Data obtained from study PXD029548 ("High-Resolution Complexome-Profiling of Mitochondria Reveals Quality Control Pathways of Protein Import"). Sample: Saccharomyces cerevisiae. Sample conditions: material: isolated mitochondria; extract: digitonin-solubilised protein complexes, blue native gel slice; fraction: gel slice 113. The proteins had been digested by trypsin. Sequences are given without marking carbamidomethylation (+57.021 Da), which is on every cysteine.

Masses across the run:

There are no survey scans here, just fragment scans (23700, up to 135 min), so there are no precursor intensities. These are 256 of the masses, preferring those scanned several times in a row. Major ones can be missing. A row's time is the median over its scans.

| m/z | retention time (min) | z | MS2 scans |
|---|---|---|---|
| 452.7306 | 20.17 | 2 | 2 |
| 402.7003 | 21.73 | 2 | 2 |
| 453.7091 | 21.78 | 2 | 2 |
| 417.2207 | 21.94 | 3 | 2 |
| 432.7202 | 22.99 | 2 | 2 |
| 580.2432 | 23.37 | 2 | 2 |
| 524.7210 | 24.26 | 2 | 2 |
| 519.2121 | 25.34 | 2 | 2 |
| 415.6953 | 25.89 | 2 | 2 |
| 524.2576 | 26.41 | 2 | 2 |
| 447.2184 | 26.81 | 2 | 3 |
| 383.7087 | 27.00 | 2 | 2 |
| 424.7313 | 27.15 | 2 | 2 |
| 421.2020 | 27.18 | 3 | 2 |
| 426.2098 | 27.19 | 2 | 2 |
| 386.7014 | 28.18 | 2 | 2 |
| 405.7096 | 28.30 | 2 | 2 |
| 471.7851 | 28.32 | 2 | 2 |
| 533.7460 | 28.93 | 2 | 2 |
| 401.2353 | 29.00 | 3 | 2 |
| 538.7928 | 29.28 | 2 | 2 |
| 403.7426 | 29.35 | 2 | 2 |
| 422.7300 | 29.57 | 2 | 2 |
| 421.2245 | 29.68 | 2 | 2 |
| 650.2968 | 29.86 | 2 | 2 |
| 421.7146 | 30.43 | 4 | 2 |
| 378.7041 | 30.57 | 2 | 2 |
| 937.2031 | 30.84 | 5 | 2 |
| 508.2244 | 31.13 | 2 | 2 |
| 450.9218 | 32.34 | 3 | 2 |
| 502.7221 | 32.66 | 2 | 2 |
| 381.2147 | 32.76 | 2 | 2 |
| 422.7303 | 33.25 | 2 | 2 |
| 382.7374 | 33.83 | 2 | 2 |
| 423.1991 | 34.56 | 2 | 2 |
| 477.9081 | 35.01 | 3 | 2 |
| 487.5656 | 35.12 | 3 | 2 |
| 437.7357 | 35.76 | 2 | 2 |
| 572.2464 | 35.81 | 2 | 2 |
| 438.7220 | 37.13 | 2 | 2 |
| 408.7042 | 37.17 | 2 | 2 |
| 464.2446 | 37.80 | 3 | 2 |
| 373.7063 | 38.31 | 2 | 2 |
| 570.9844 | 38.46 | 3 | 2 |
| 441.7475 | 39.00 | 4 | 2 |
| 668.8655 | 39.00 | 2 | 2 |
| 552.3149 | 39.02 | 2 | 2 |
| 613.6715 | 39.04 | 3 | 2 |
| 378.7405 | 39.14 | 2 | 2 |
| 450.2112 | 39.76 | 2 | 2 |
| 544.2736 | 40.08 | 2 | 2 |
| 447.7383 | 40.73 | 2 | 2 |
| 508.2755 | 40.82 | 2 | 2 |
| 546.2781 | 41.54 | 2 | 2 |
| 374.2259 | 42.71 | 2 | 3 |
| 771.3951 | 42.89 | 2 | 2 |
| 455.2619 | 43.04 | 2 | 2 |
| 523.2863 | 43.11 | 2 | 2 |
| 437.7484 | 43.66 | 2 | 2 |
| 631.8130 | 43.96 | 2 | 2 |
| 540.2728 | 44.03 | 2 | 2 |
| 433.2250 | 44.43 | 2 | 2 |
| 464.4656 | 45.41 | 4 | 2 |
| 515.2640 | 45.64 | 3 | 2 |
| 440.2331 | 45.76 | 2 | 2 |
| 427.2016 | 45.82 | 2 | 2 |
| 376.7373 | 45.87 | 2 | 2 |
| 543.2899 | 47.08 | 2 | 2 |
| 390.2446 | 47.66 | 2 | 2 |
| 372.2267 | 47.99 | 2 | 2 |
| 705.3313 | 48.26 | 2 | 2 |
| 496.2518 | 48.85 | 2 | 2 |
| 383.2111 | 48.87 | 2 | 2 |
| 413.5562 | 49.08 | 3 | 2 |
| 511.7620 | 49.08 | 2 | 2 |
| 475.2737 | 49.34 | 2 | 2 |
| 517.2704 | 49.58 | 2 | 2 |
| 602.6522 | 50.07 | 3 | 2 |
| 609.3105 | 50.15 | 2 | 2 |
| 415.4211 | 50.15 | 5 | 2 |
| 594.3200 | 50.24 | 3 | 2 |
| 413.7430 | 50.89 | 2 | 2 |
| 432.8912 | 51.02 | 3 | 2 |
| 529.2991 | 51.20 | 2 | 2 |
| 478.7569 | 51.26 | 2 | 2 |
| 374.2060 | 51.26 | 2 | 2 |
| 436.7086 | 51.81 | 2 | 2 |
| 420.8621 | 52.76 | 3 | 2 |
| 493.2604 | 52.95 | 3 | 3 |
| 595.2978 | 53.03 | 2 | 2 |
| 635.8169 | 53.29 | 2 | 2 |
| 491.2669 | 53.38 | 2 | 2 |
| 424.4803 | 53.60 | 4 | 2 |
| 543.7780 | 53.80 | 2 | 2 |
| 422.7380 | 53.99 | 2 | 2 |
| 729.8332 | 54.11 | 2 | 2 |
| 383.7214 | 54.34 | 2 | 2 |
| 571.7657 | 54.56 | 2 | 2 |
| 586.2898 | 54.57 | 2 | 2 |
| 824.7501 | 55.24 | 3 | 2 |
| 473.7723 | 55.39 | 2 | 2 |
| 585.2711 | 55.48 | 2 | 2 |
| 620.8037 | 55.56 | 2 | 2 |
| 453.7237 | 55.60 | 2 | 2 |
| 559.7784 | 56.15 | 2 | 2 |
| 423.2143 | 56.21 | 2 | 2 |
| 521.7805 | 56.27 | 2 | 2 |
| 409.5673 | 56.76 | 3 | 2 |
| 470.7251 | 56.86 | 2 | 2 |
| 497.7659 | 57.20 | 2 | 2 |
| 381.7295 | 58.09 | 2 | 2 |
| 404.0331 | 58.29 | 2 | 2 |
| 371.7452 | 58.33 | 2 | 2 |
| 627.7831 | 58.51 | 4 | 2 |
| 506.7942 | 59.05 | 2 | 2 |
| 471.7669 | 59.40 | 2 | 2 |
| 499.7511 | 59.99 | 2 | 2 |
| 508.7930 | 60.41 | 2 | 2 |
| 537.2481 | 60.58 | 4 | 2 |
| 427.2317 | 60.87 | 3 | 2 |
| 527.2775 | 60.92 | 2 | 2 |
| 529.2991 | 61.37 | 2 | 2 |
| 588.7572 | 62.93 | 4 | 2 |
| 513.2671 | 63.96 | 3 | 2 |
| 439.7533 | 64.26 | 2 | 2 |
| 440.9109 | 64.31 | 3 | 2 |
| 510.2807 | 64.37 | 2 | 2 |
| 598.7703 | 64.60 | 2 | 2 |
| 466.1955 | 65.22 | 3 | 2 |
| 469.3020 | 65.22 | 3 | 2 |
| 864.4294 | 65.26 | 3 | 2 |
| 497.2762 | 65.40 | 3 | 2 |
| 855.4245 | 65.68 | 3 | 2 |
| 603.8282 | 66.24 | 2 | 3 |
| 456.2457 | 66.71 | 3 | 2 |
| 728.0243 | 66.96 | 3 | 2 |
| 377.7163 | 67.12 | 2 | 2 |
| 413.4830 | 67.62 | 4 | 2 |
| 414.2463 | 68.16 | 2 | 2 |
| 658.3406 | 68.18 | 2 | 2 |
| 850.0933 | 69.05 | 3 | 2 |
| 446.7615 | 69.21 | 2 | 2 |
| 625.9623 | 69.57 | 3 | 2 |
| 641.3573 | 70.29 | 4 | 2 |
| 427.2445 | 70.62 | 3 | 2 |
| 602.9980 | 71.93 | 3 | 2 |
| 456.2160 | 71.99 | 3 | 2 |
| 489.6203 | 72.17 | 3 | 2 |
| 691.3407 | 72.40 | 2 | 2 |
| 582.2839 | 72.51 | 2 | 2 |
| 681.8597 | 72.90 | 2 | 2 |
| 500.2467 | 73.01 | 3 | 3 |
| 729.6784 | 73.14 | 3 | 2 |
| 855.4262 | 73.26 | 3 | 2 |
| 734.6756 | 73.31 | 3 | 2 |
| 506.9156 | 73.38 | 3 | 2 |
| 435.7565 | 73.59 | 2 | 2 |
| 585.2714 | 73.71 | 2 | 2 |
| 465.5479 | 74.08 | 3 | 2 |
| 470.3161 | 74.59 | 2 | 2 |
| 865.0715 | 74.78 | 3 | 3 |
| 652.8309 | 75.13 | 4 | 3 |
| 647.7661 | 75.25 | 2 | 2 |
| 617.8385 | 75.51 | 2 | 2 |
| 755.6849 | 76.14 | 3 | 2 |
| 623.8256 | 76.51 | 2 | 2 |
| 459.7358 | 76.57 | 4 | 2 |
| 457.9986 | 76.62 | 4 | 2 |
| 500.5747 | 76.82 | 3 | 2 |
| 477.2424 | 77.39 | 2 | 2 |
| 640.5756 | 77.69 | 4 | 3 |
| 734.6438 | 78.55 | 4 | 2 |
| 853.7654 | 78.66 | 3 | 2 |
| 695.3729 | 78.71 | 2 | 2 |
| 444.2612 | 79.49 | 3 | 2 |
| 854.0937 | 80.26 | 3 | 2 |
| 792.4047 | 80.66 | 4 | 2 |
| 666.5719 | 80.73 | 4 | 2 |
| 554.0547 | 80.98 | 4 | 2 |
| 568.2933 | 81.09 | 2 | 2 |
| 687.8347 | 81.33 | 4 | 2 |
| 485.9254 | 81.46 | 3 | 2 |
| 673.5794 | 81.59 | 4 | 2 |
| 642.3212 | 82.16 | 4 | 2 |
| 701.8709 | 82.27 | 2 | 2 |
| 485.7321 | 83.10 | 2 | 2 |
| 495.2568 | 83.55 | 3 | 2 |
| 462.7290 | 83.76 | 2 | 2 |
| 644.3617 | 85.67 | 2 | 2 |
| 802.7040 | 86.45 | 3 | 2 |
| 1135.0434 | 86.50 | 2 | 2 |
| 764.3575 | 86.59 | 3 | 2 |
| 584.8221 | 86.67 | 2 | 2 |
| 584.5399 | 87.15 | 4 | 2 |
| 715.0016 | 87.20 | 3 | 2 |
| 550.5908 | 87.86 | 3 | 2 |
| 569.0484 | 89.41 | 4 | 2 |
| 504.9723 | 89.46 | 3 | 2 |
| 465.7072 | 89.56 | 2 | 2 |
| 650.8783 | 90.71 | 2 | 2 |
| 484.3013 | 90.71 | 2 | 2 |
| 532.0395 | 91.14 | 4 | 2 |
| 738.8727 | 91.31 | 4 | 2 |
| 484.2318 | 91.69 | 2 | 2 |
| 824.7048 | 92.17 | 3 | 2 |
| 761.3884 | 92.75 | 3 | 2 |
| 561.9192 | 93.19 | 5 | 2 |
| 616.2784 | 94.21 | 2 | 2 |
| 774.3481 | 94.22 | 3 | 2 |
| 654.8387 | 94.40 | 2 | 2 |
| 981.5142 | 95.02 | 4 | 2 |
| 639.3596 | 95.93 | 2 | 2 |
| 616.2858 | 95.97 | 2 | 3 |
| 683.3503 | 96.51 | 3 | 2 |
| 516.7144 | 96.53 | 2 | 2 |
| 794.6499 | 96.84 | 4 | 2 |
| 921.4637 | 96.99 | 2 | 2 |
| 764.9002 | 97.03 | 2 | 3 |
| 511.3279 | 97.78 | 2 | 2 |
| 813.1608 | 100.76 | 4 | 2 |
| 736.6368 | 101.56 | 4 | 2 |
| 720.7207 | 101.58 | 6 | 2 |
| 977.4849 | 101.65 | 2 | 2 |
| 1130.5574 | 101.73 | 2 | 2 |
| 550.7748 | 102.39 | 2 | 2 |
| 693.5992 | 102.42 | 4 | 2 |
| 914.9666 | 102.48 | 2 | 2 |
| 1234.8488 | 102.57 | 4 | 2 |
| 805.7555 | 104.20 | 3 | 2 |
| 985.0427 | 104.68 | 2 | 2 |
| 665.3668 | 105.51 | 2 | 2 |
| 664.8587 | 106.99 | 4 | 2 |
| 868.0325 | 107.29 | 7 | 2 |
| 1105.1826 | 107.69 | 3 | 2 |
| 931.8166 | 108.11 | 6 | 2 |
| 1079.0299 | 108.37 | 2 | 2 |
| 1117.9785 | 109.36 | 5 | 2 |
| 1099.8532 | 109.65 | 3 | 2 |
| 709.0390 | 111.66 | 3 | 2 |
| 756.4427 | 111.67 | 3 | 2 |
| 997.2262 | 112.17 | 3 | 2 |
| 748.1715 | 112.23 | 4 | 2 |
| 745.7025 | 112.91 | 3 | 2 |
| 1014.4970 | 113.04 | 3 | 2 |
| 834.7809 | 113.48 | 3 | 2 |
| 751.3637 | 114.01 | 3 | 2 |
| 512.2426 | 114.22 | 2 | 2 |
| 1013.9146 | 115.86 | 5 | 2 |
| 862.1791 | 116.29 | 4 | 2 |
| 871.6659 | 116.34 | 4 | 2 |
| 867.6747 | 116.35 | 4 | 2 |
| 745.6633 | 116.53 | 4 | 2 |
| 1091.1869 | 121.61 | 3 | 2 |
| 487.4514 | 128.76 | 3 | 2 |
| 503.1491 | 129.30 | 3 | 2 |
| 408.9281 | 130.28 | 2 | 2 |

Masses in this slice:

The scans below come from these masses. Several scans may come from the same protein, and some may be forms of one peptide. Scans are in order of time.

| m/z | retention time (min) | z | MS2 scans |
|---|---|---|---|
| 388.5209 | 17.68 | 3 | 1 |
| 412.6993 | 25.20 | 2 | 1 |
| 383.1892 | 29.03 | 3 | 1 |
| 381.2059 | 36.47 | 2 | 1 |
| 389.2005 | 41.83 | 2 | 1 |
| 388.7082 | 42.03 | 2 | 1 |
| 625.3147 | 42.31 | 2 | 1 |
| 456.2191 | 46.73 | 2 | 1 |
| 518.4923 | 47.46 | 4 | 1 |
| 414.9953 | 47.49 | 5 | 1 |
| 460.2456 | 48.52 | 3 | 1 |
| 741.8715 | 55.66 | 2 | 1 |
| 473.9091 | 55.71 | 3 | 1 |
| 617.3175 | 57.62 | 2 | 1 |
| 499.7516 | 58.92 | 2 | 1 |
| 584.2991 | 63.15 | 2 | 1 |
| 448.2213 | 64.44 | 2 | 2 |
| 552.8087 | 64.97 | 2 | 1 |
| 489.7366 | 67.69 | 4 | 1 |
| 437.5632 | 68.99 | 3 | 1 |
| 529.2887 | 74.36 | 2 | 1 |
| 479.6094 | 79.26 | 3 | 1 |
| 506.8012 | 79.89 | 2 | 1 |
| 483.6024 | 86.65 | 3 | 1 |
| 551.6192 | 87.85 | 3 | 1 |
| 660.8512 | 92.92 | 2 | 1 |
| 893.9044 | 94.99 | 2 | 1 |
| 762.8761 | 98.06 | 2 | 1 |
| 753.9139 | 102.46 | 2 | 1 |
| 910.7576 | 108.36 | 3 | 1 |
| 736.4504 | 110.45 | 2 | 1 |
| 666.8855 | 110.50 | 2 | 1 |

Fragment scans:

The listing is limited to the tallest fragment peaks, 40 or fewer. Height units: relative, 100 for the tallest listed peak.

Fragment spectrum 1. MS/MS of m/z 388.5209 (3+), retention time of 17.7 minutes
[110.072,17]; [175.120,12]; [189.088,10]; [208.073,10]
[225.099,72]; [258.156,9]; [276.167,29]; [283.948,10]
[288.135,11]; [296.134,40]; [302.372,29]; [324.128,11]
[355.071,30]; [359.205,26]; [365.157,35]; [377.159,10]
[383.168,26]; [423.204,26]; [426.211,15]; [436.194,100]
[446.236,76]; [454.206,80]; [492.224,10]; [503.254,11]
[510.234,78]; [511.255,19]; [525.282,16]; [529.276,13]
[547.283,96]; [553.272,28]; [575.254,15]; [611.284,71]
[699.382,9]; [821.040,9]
Ions assigned: 436.194 [b5-H2O], 547.283 [y5-CH4SO], 454.206 [b5], 510.234 [y4], 446.236 [y4-CH4SO], 225.099 [b2], 611.284 [y5], 296.134 [b3], 365.157 [b4-H2O], 276.167 [y2], 553.272 [b6], 383.168 [b4], 423.204 [y3], 359.205 [y3-CH4SO], 110.072 [imm. H], 525.282 [a6], 426.211 [a5], 175.120 [y1], 189.088 [int(TS)], 492.224 [y4-H2O], 258.156 [y2-H2O]
Interpretation: SHASAVTSM(ox)TR
Assignment confidence: 99%
Other contenders: n/a

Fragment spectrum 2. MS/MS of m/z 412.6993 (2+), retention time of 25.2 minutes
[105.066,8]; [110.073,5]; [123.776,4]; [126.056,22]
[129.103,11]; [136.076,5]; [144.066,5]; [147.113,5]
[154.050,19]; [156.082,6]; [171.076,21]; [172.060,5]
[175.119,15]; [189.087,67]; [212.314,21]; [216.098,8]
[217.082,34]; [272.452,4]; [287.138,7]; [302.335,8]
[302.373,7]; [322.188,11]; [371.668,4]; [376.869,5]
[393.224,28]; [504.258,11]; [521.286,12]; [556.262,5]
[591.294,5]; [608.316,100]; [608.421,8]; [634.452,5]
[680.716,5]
Ions assigned: 608.316 [y5], 189.087 [a2], 217.082 [b2], 393.224 [y3], 175.119 [y1], 521.286 [y4], 322.188 [y2], 504.258 [y4-NH3], 216.098 [int(SQ)], 591.294 [y5-NH3]
Interpretation: SESQAFR
Assignment confidence: 99%
Other contenders: n/a

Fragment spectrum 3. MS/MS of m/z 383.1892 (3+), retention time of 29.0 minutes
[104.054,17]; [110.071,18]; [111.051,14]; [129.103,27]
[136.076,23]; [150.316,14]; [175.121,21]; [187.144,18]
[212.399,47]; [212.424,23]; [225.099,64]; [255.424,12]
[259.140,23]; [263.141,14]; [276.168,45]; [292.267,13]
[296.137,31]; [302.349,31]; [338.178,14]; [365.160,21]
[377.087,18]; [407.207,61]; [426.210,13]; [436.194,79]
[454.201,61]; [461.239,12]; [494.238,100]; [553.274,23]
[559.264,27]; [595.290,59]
Against scan 1, the neutral mass is about 16.00 Da lighter. Shared peaks include that scan's b2, b3, b5, b6, y1 and y2. Shifted by that mass: that scan's y3 to 407.207, y4 to 494.238, y5 to 595.290.
Ions assigned: 494.238 [y4], 436.194 [b5-H2O], 225.099 [b2], 407.207 [y3], 454.201 [b5], 595.290 [y5], 276.168 [y2], 296.137 [b3], 553.274 [b6], 259.140 [y2-NH3], 175.121 [y1], 365.160 [b4-H2O], 110.071 [imm. H], 104.054 [imm. M], 426.210 [a5]
Interpretation: SHASAVTSMTR
Assignment confidence: 99%
Other contenders: n/a

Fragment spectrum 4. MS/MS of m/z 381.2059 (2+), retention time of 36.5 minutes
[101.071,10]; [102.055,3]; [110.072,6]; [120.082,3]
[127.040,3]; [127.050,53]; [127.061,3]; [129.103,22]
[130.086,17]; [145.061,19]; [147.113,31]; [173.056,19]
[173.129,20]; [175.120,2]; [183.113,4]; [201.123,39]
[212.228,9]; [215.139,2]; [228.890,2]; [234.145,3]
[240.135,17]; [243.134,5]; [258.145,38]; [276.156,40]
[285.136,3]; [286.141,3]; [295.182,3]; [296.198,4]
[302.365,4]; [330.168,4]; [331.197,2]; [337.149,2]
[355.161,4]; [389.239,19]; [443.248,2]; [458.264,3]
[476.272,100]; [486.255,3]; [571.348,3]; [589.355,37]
Ions assigned: 476.272 [y4], 276.156 [y2], 201.123 [int(IS)], 258.145 [a3], 589.355 [y5], 147.113 [y1], 129.103 [y1-H2O], 173.129 [int(IS-CO)], 173.056 [b2], 145.061 [a2], 389.239 [y3], 130.086 [y1-NH3], 243.134 [int(IE)], 355.161 [b4-H2O], 330.168 [int(SIE)], 183.113 [int(IS-H2O)], 286.141 [b3], 295.182 [y5^2+], 458.264 [y4-H2O], 571.348 [y5-H2O], 486.255 [b5], 102.055 [imm. E], 443.248 [int(ISIE)], 215.139 [int(IE-CO)]
Interpretation: GDISIEK
Assignment confidence: 99%
Other contenders: n/a

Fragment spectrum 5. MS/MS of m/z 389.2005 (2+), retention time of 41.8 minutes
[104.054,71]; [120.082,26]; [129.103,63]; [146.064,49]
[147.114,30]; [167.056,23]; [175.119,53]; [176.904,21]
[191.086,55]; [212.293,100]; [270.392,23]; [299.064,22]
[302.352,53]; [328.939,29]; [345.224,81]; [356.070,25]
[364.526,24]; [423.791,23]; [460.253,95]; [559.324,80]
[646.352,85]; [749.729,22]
Ions assigned: 460.253 [y4], 646.352 [y6], 345.224 [y3], 559.324 [y5], 104.054 [imm. M], 191.086 [a2], 175.119 [y1]
Interpretation: MSVN(deam)GIR
Assignment confidence: 99%
Other contenders: n/a

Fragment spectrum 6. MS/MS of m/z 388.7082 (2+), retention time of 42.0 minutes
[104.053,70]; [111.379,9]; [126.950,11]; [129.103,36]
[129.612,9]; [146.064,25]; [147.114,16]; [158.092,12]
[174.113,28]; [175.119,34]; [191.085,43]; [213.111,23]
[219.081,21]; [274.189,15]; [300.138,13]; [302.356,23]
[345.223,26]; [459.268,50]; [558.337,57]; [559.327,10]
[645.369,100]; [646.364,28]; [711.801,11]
Relative to scan 5, this peptide measures about 0.98 Da lighter. The peaks in common include scan 5's y1 and y3. Shifted by that mass: scan 5's y4 to 459.268, y5 to 558.337, y6 to 645.369.
Ions assigned: 645.369 [y6], 104.053 [imm. M], 558.337 [y5], 459.268 [y4], 191.085 [a2], 175.119 [y1], 345.223 [y3], 219.081 [b2], 300.138 [b3-H2O], 158.092 [y1-NH3]
Interpretation: MSVNGIR
Assignment confidence: 99%
Other contenders: n/a

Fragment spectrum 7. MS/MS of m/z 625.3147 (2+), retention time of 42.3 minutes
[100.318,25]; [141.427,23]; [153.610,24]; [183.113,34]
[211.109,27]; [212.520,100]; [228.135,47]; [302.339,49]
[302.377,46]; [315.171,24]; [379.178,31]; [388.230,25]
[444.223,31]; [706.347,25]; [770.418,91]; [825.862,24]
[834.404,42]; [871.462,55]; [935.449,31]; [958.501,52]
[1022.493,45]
Ions assigned: 770.418 [y8-CH4SO], 871.462 [b9], 958.501 [y10-CH4SO], 228.135 [b2], 1022.493 [y10], 834.404 [y8], 935.449 [y9], 444.223 [y4-CH4SO], 379.178 [y3], 211.109 [b2-NH3], 315.171 [b3]
Interpretation: LNSTGGVIEGM(ox)R
Assignment confidence: 90%
Other contenders: n/a

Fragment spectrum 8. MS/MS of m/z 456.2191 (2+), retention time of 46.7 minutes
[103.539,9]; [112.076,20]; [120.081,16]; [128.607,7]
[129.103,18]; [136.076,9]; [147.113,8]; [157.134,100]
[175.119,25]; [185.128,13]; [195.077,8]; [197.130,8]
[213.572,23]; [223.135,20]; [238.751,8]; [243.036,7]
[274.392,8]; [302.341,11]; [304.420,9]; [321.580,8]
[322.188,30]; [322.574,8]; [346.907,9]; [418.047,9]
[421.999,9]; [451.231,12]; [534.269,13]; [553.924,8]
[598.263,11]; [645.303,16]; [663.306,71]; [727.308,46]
Ions assigned: 157.134 [a2], 663.306 [y5-CH4SO], 727.308 [y5], 322.188 [y2], 175.119 [y1], 120.081 [imm. F], 534.269 [y4-CH4SO], 185.128 [b2], 451.231 [y3], 598.263 [y4]
Interpretation: AIEM(ox)EFR
Assignment confidence: 99%
Other contenders: n/a

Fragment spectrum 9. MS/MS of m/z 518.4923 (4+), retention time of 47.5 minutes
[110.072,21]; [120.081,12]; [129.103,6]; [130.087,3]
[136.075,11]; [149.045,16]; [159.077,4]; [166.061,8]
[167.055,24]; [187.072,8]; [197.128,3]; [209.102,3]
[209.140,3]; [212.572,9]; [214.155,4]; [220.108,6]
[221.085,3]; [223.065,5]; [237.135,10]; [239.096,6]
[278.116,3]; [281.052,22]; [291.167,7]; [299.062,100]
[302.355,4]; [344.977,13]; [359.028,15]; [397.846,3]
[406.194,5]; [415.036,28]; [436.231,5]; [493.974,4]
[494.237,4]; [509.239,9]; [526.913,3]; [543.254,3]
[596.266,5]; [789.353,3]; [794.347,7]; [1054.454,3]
Ions assigned: 110.072 [imm. H], 120.081 [imm. F], 136.075 [imm. Y], 237.135 [b2], 291.167 [y3], 129.103 [y1-H2O], 596.266 [y10^2+], 406.194 [y4], 494.237 [b5], 1054.454 [y9], 130.087 [y1-NH3], 543.254 [y5], 209.140 [a2], 397.846 [y10^3+], 789.353 [y14^2+]
Interpretation: VHGEAPAFAHGYQYHN(deam)GSK
Assignment confidence: 90%
Other contenders: n/a

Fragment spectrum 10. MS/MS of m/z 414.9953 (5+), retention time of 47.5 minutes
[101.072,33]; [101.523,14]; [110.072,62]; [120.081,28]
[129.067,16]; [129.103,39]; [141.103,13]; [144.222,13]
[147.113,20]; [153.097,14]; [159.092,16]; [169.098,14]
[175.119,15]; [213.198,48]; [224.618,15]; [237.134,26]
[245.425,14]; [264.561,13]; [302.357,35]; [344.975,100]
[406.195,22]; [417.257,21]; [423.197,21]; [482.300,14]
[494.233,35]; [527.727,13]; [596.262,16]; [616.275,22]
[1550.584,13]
The same neutral mass as scan 9, in a different charge state and at about the same time. Shared peaks include scan 9's b2, b5, y4 and y10^2+.
Ions assigned: 110.072 [imm. H], 129.103 [y1-H2O], 494.233 [b5], 101.072 [imm. Q], 120.081 [imm. F], 237.134 [b2], 406.195 [y4], 423.197 [b4], 147.113 [y1], 596.262 [y10^2+], 527.727 [y9^2+]
Interpretation: VHGEAPAFAHGYQYHN(deam)GSK
Assignment confidence: 85%
Other contenders: n/a

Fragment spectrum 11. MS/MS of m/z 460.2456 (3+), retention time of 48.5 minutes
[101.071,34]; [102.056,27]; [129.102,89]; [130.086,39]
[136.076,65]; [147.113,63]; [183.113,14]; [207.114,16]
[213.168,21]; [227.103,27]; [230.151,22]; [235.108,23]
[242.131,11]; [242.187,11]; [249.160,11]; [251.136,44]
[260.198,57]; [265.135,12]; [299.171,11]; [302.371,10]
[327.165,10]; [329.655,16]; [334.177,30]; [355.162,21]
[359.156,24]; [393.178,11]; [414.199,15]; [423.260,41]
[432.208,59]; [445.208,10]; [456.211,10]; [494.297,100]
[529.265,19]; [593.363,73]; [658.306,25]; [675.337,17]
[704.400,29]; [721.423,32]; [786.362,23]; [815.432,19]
Ions assigned: 494.297 [y4], 129.102 [y1-H2O], 593.363 [y5], 136.076 [imm. Y], 147.113 [y1], 432.208 [b4], 260.198 [y2], 423.260 [y3], 130.086 [y1-NH3], 101.071 [imm. Q], 721.423 [y6], 334.177 [int(VAY)], 704.400 [y6-NH3], 227.103 [int(PE)], 102.056 [imm. E], 658.306 [b6], 786.362 [b7], 235.108 [int(AY)], 230.151 [b2], 355.162 [int(PEQ)], 529.265 [b5], 207.114 [int(AY-CO)], 329.655 [b6^2+], 414.199 [b4-H2O], 265.135 [b5^2+], 299.171 [int(QVA)], 242.187 [y2-H2O], 327.165 [b3-H2O]
Interpretation: TKDSPEQVAYLK
Assignment confidence: 99%
Other contenders: n/a

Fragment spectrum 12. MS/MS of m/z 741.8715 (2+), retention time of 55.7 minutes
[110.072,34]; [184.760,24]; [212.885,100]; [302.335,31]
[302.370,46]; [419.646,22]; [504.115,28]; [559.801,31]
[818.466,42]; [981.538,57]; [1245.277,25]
Ions assigned: 981.538 [y8], 818.466 [y7], 110.072 [imm. H], 559.801 [y9^2+]
Interpretation: SGGYHYTQSTLLR
Assignment confidence: 90%
Other contenders: n/a

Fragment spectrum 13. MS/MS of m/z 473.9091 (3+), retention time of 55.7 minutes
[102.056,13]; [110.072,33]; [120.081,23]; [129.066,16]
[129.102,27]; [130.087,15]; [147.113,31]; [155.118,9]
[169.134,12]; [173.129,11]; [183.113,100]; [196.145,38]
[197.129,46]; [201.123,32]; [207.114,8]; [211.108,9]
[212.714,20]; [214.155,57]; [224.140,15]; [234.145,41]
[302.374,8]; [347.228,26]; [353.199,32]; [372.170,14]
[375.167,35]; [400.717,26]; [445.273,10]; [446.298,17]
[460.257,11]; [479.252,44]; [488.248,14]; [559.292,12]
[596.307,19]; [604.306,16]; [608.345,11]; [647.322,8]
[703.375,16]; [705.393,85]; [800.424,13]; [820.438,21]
Ions assigned: 479.252 [y9^2+], 234.145 [y2], 110.072 [imm. H], 201.123 [a2], 147.113 [y1], 129.102 [y1-H2O], 347.228 [y3], 120.081 [imm. F], 820.438 [y8], 596.307 [y11^2+], 446.298 [y4], 130.087 [y1-NH3], 372.170 [int(SFH)], 102.056 [a1], 211.108 [b2-H2O]
Interpretation: EVSFHGSTEVLSK
Assignment confidence: 99%
Other contenders: n/a

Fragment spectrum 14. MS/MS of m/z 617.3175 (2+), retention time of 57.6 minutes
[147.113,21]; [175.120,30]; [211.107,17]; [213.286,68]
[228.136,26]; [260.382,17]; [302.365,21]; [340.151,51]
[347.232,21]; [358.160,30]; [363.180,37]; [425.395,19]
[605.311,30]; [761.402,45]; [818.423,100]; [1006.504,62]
Relative to scan 7, this peptide measures about 15.99 Da lighter. Shared peaks include scan 7's b2. Moved by the same mass: scan 7's y3 to 363.180, y8 to 818.423, y10 to 1006.504.
Ions assigned: 818.423 [y8], 1006.504 [y10], 761.402 [y7], 363.180 [y3], 605.311 [y5], 175.120 [y1], 228.136 [b2], 211.107 [b2-NH3]
Interpretation: LNSTGGVIEGMR
Assignment confidence: 99%
Other contenders: n/a

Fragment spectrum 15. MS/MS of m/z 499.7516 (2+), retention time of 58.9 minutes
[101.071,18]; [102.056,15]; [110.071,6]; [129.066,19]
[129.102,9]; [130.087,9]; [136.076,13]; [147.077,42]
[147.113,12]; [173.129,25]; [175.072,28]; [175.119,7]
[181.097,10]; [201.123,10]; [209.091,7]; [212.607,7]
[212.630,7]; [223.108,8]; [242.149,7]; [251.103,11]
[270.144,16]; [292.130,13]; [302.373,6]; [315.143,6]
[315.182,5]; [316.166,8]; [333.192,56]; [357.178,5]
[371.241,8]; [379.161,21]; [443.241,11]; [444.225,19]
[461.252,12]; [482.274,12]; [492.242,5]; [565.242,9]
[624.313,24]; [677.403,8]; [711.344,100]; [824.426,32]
Ions assigned: 711.344 [y5], 333.192 [y2], 147.077 [a2], 824.426 [y6], 175.072 [b2], 173.129 [int(SI-CO)], 624.313 [y4], 379.161 [int(SYQ)], 444.225 [y3-NH3], 101.071 [imm. Q], 270.144 [b3-H2O], 136.076 [imm. Y], 292.130 [int(YQ)], 147.113 [y1], 461.252 [y3], 443.241 [y3-H2O], 251.103 [int(SY)], 201.123 [int(SI)], 130.087 [y1-NH3], 565.242 [int(SYQW)], 129.102 [y1-H2O], 316.166 [y2-NH3], 223.108 [int(SY-CO)], 315.143 [int(QW)], 315.182 [y2-H2O], 357.178 [b4-H2O], 492.242 [int(ISYQ)]
Interpretation: SSISYQWK
Assignment confidence: 99%
Other contenders: n/a

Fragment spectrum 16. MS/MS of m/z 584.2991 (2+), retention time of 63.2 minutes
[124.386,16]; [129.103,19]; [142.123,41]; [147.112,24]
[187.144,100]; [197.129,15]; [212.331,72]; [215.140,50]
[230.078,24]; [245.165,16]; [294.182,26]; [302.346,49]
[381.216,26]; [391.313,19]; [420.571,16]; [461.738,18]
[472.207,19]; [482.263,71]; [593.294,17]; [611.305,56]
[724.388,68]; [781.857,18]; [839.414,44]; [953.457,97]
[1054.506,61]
Ions assigned: 187.144 [a2], 953.457 [y8], 482.263 [y4], 724.388 [y6], 1054.506 [y9], 611.305 [y5], 215.140 [b2], 839.414 [y7], 381.216 [y3], 294.182 [y2], 147.112 [y1], 230.078 [int(ND)], 472.207 [int(NDLE)], 129.103 [y1-H2O], 593.294 [y5-H2O], 197.129 [b2-H2O]
Interpretation: LTNDLETSFK
Assignment confidence: 99%
Other contenders: n/a

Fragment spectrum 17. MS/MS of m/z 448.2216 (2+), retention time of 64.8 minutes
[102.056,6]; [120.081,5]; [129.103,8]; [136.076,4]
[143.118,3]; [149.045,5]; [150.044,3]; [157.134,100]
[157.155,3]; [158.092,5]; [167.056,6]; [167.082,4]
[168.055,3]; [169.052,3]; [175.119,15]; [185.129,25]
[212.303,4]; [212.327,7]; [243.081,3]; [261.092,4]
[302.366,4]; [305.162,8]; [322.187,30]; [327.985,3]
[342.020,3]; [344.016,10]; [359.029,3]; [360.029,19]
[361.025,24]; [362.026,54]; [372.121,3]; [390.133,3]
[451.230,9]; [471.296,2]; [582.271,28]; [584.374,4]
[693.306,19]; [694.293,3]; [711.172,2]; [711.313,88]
Relative to scan 8, this peptide measures about 16.00 Da lighter. Shared peaks include scan 8's b2, y1, y2 and y3. Shifted by that mass: scan 8's y4 to 582.271, y5 to 711.313.
Ions assigned: 157.134 [a2], 711.313 [y5], 322.187 [y2], 582.271 [y4], 185.129 [b2], 693.306 [y5-H2O], 175.119 [y1], 451.230 [y3], 305.162 [y2-NH3], 102.056 [imm. E], 120.081 [imm. F], 158.092 [y1-NH3], 261.092 [int(EM)], 243.081 [int(EM-H2O)], 694.293 [y5-NH3], 372.121 [int(EME-H2O)], 390.133 [int(EME)]
Interpretation: AIEMEFR
Assignment confidence: 99%
Other contenders: n/a

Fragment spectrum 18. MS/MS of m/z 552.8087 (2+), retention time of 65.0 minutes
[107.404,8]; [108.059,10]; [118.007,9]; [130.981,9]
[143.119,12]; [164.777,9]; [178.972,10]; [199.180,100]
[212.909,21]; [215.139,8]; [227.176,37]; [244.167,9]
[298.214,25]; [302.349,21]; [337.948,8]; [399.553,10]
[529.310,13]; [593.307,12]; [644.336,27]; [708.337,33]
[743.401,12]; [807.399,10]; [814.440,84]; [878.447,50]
Ions assigned: 199.180 [a2], 814.440 [y8-CH4SO], 878.447 [y8], 227.176 [b2], 708.337 [y6], 644.336 [y6-CH4SO], 298.214 [b3], 529.310 [y5-CH4SO], 743.401 [y7-CH4SO], 593.307 [y5], 807.399 [y7], 215.139 [int(TI)]
Interpretation: LIAVDTIGM(ox)R
Assignment confidence: 90%
Other contenders: n/a

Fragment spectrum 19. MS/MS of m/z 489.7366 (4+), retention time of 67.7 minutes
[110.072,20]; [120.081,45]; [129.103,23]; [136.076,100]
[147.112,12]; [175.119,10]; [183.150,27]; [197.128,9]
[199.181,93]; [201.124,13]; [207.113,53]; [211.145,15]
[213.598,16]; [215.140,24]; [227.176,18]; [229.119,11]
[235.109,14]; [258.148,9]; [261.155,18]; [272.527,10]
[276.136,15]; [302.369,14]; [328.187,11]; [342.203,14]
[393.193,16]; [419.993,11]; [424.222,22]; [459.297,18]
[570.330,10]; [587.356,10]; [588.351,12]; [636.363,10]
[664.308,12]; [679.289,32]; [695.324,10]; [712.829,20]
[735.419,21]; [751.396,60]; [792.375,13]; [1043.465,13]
Ions assigned: 136.076 [imm. Y], 207.113 [a2], 120.081 [imm. F], 679.289 [y6], 110.072 [imm. H], 712.829 [y12^2+], 393.193 [y3], 235.109 [b2], 1043.465 [y9], 792.375 [y7], 664.308 [y11^2+], 175.119 [y1]
Interpretation: AYPLSPHFNHLGNDMSR
Assignment confidence: 99%
Other contenders: n/a

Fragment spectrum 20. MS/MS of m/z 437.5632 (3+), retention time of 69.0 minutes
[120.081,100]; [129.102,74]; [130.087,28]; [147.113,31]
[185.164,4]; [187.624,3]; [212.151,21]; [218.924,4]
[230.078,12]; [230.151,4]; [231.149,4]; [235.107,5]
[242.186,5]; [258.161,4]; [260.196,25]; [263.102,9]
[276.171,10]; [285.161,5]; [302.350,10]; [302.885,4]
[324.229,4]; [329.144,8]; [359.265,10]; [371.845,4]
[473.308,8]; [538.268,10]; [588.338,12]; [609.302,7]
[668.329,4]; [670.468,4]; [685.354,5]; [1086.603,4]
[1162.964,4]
Ions assigned: 120.081 [imm. F], 129.102 [y1-H2O], 147.113 [y1], 130.087 [y1-NH3], 260.196 [y2], 588.338 [y5], 230.078 [int(ND)], 538.268 [b4], 359.265 [y3], 276.171 [b2], 263.102 [int(FD)], 473.308 [y4], 329.144 [int(DNV)], 609.302 [b5], 685.354 [y6-NH3], 235.107 [int(FD-CO)], 242.186 [y2-H2O], 258.161 [b2-H2O]
Interpretation: FKFDANDNVLK
Assignment confidence: 99%
Other contenders: n/a

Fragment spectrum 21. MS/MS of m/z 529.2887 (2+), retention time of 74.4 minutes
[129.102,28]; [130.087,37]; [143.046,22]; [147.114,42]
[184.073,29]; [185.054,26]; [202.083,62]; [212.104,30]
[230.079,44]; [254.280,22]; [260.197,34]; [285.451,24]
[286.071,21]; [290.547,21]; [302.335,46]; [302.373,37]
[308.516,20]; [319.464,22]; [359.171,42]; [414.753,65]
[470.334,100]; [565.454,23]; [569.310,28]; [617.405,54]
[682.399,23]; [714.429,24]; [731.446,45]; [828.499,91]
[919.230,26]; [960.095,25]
Ions assigned: 470.334 [y4], 828.499 [y7], 414.753 [y7^2+], 202.083 [a2], 617.405 [y5], 731.446 [y6], 230.079 [b2], 359.171 [int(PNF)], 147.114 [y1], 130.087 [y1-NH3], 260.197 [y2], 212.104 [int(PN)], 129.102 [y1-H2O], 569.310 [int(PNFPI)]
Interpretation: NDPNFPILK
Assignment confidence: 99%
Other contenders: n/a

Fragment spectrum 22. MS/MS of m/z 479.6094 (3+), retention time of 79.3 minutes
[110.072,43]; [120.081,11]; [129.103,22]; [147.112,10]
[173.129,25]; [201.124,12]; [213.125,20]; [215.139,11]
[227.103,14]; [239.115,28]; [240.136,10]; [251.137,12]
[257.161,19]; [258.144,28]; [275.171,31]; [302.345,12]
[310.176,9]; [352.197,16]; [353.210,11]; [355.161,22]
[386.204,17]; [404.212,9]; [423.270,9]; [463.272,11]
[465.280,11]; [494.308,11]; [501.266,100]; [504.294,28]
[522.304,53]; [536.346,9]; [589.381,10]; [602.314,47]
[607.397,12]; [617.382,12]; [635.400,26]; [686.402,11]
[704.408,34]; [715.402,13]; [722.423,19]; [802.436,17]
Ions assigned: 501.266 [y4], 522.304 [b5], 602.314 [y5], 110.072 [imm. H], 704.408 [b7-H2O], 275.171 [y2], 258.144 [y2-NH3], 239.115 [b2], 504.294 [b5-H2O], 635.400 [b6], 173.129 [int(LS-CO)], 355.161 [int(PEQ)], 129.103 [y1-H2O], 722.423 [b7], 257.161 [y2-H2O], 386.204 [y3-H2O], 802.436 [y7], 352.197 [b3], 227.103 [int(PE)], 715.402 [y6], 617.382 [b6-H2O], 251.137 [y4^2+], 201.124 [int(LS)], 465.280 [b4], 215.139 [int(TL)], 494.308 [a5], 147.112 [y1], 404.212 [y3]
Interpretation: HTLLGLSLTPEQK
Assignment confidence: 99%
Other contenders: n/a

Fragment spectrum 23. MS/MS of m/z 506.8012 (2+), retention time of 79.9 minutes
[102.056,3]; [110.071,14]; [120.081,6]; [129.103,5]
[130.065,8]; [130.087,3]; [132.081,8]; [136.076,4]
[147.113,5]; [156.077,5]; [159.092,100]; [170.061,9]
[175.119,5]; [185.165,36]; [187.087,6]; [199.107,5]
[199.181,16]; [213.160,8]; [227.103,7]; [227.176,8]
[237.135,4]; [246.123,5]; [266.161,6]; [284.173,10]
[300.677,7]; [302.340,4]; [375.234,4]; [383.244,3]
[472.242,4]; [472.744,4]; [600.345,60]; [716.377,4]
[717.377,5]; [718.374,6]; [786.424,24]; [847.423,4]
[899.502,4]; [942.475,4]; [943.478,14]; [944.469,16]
Ions assigned: 159.092 [imm. W], 600.345 [y5], 786.424 [y6], 199.181 [a2], 227.176 [b2], 300.677 [y5^2+], 175.119 [y1], 375.234 [y3], 899.502 [y7]
Interpretation: ILWPQSIR
Assignment confidence: 98%
Other contenders: n/a

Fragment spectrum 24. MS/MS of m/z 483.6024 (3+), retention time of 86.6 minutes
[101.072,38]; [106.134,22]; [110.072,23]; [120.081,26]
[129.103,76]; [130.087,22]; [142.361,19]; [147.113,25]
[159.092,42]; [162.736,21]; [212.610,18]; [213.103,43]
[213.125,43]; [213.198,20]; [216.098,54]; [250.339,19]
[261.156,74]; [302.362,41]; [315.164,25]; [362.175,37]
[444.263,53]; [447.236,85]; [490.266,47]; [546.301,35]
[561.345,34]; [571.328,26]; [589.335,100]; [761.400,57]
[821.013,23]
Ions assigned: 589.335 [b5], 447.236 [y3], 129.103 [y1-H2O], 261.156 [y2], 761.400 [y6], 216.098 [int(SQ)], 490.266 [b4], 159.092 [imm. W], 101.072 [imm. Q], 546.301 [y4], 120.081 [imm. F], 571.328 [b5-H2O], 315.164 [int(VSQ)], 147.113 [y1], 130.087 [y1-NH3]
Interpretation: KVFDVVSQVWNK
Assignment confidence: 99%
Other contenders: n/a

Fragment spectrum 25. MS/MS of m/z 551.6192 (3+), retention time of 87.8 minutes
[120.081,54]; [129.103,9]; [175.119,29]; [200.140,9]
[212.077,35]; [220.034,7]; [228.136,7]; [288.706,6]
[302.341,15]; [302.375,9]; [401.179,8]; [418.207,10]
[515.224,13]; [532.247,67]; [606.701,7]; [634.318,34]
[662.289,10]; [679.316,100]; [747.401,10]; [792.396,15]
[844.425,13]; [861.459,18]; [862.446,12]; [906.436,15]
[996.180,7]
Ions assigned: 679.316 [y5], 532.247 [y4], 120.081 [imm. F], 634.318 [b6], 175.119 [y1], 861.459 [b8], 792.396 [y6], 906.436 [y7], 515.224 [y4-NH3], 844.425 [b8-NH3], 747.401 [b7], 418.207 [y3], 662.289 [y5-NH3], 200.140 [b2], 401.179 [y3-NH3], 228.136 [int(LN)]
Interpretation: KAFESALNIFNQDR
Assignment confidence: 99%
Other contenders: n/a

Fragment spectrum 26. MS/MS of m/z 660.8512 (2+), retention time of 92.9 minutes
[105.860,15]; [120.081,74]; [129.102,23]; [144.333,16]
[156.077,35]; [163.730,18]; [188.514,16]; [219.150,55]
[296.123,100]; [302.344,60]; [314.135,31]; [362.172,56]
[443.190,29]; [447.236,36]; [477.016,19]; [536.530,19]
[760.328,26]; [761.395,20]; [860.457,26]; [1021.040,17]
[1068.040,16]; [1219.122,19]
Compared with scan 24, the neutral mass is about 128.10 Da lighter. Recurring here: that scan's y3 and y6. Shifted by that mass: that scan's b4 to 362.172 (b3 here).
Ions assigned: 120.081 [imm. F], 362.172 [b3], 219.150 [a2], 447.236 [y3], 860.457 [y7], 129.102 [y1-H2O], 761.395 [y6]
Interpretation: VFDVVSQVWNK
Assignment confidence: 90%
Other contenders: n/a

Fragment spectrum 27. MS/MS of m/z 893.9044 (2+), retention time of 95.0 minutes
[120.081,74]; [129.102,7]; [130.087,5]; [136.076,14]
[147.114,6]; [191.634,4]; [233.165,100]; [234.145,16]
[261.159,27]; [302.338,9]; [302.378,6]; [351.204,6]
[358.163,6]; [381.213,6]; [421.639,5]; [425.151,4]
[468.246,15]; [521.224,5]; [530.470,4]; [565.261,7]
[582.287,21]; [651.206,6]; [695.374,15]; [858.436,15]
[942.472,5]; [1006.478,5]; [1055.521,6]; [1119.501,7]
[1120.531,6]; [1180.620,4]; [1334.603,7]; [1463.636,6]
Ions assigned: 233.165 [a2], 120.081 [imm. F], 261.159 [b2], 582.287 [y5], 234.145 [y2], 858.436 [y7], 468.246 [y4], 695.374 [y6], 136.076 [imm. Y], 129.102 [y1-H2O], 1119.501 [y9], 565.261 [y5-NH3], 1055.521 [y9-CH4SO], 358.163 [int(IED)], 381.213 [y3], 147.114 [y1], 130.087 [y1-NH3], 521.224 [int(IEDY)], 425.151 [int(YNM(ox))]
Interpretation: FIEDYNM(ox)YLNSFSK
Assignment confidence: 99%
Other contenders: n/a

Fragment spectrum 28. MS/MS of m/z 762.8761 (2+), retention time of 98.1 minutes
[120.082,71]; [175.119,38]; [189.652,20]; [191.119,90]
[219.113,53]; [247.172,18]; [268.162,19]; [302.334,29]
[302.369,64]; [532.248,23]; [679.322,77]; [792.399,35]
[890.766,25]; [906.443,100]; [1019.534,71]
Relative to scan 25, the neutral mass is about 128.10 Da lighter. Recurring here: that scan's y1, y4, y5, y6 and y7.
Ions assigned: 906.443 [y7], 191.119 [a2], 679.322 [y5], 1019.534 [y8], 120.082 [imm. F], 219.113 [b2], 175.119 [y1], 792.399 [y6], 532.248 [y4]
Interpretation: AFESALNIFNQDR
Assignment confidence: 99%
Other contenders: n/a

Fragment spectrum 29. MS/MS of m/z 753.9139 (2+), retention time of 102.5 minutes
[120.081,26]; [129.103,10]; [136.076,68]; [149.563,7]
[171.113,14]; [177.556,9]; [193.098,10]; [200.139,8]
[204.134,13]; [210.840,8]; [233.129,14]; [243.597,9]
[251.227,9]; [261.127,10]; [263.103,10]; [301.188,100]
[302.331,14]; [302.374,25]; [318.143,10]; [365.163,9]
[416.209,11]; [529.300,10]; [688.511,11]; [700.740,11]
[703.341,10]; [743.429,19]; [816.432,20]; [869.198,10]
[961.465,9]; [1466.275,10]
Ions assigned: 301.188 [y3], 136.076 [imm. Y], 743.429 [y7], 171.113 [b2], 204.134 [y2], 416.209 [y4], 129.103 [y1-H2O], 529.300 [y5], 318.143 [int(YGP)]
Interpretation: LGYGPYLTLIDPGK
Assignment confidence: 90%
Other contenders: n/a

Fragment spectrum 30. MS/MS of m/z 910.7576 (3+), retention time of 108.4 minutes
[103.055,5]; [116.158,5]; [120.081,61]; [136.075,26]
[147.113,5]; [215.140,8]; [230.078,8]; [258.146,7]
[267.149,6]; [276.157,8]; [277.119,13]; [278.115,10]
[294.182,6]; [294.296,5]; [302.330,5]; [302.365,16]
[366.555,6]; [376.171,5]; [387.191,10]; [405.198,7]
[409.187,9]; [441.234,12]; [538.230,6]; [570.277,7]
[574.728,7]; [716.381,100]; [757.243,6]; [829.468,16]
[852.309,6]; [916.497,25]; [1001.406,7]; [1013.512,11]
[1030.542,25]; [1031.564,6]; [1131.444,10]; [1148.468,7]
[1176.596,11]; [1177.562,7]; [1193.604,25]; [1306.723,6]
Ions assigned: 716.381 [y6], 120.081 [imm. F], 136.075 [imm. Y], 1193.604 [y10], 1030.542 [y9], 916.497 [y8], 829.468 [y7], 277.119 [int(FE)], 441.234 [int(PTLE)], 1013.512 [y9-NH3], 1176.596 [y10-NH3], 1131.444 [b10-NH3], 278.115 [int(YN)], 387.191 [y3-H2O], 409.187 [int(NFF)], 215.140 [int(TL)], 230.078 [b2], 276.157 [y2], 570.277 [int(PTLEE)], 405.198 [y3], 1148.468 [b10], 258.146 [y2-H2O], 1001.406 [b9], 538.230 [int(NFFE)], 757.243 [b7-NH3], 147.113 [y1]
Interpretation: NDDNNNSINFFEIYNSLPTLEEK
Assignment confidence: 99%
Other contenders: n/a

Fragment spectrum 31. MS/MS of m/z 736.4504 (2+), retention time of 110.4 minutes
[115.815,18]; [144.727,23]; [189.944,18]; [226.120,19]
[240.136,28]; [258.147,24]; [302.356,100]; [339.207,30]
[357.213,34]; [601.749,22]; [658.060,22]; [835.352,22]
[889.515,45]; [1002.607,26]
Ions assigned: 889.515 [y8], 357.213 [b4], 339.207 [b4-H2O], 240.136 [b3-H2O], 1002.607 [y9], 258.147 [b3]
Interpretation: IGSVLISMLIQVAK
Assignment confidence: 90%
Other contenders: n/a

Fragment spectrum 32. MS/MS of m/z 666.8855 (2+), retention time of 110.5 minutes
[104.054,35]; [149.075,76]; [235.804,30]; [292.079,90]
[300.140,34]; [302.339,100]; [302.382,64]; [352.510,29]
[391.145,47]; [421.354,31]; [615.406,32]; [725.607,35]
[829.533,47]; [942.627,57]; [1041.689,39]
Ions assigned: 292.079 [b2], 942.627 [y8], 829.533 [y7], 391.145 [b3], 1041.689 [y9], 104.054 [imm. M], 615.406 [y5]
Interpretation: MCVITILELLK
Assignment confidence: 90%
Other contenders: n/a

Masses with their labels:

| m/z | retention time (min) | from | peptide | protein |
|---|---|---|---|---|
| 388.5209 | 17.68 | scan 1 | SHASAVTSM(ox)TR | RPO41 |
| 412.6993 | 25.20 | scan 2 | SESQAFR | RPO41 |
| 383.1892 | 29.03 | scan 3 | SHASAVTSMTR | RPO41 |
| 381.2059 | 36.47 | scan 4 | GDISIEK | RPO41 (or a close relative) |
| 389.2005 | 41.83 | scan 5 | MSVN(deam)GIR | RPO41 |
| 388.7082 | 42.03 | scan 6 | MSVNGIR | RPO41 |
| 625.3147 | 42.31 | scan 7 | LNSTGGVIEGM(ox)R | RPO41 |
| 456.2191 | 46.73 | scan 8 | AIEM(ox)EFR | RPO41 |
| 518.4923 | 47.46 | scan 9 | VHGEAPAFAHGYQYHN(deam)GSK | RPO41 |
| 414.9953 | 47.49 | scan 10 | VHGEAPAFAHGYQYHN(deam)GSK | RPO41 |
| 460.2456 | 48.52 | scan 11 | TKDSPEQVAYLK | RPO41 |
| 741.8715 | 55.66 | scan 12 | SGGYHYTQSTLLR | RPO41 |
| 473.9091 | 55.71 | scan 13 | EVSFHGSTEVLSK | RPO41 |
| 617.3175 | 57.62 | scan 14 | LNSTGGVIEGMR | RPO41 |
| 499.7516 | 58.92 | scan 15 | SSISYQWK | RPO41 |
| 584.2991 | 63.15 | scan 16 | LTNDLETSFK | RPO41 |
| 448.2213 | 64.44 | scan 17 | AIEMEFR | RPO41 |
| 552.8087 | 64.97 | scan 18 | LIAVDTIGM(ox)R | RPO41 |
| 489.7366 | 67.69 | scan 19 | AYPLSPHFNHLGNDMSR | RPO41 |
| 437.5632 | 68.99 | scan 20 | FKFDANDNVLK | RPO41 |
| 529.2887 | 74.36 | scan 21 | NDPNFPILK | RPO41 |
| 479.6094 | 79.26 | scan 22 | HTLLGLSLTPEQK | RPO41 |
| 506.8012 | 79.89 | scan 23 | ILWPQSIR | RPO41 |
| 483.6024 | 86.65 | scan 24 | KVFDVVSQVWNK | RPO41 |
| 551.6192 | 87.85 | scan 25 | KAFESALNIFNQDR | RPO41 |
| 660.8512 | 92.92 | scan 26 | VFDVVSQVWNK | RPO41 |
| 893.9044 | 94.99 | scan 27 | FIEDYNM(ox)YLNSFSK | RPO41 |
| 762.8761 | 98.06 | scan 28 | AFESALNIFNQDR | RPO41 |
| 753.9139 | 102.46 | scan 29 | LGYGPYLTLIDPGK | RPO41 |
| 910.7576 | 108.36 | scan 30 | NDDNNNSINFFEIYNSLPTLEEK | RPO41 |
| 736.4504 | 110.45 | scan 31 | IGSVLISMLIQVAK | RPO41 |
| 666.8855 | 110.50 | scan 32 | MCVITILELLK | RPO41 |

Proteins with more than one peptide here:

- Scans 1, 2, 3, 4, 5, 6, 7, 8, 9, 10, 11, 12, 13, 14, 15, 16, 17, 18, 19, 20, 21, 22, 23, 24, 25, 26, 27, 28, 29, 30, 31 and 32: 27 peptides of DNA-directed RNA polymerase, mitochondrial (RPO41, P13433). These scans cover residues 77-84, 97-107, 147-169, 174-183, 221-227, 315-327, 332-341, 345-357, 363-373, 379-415, 442-448, 494-530, 541-547, 554-560, 590-597, 600-613, 627-645, 687-711, 739-750 and 830-846 of its 1351 residues. 1 of the peptides could also come from a close relative.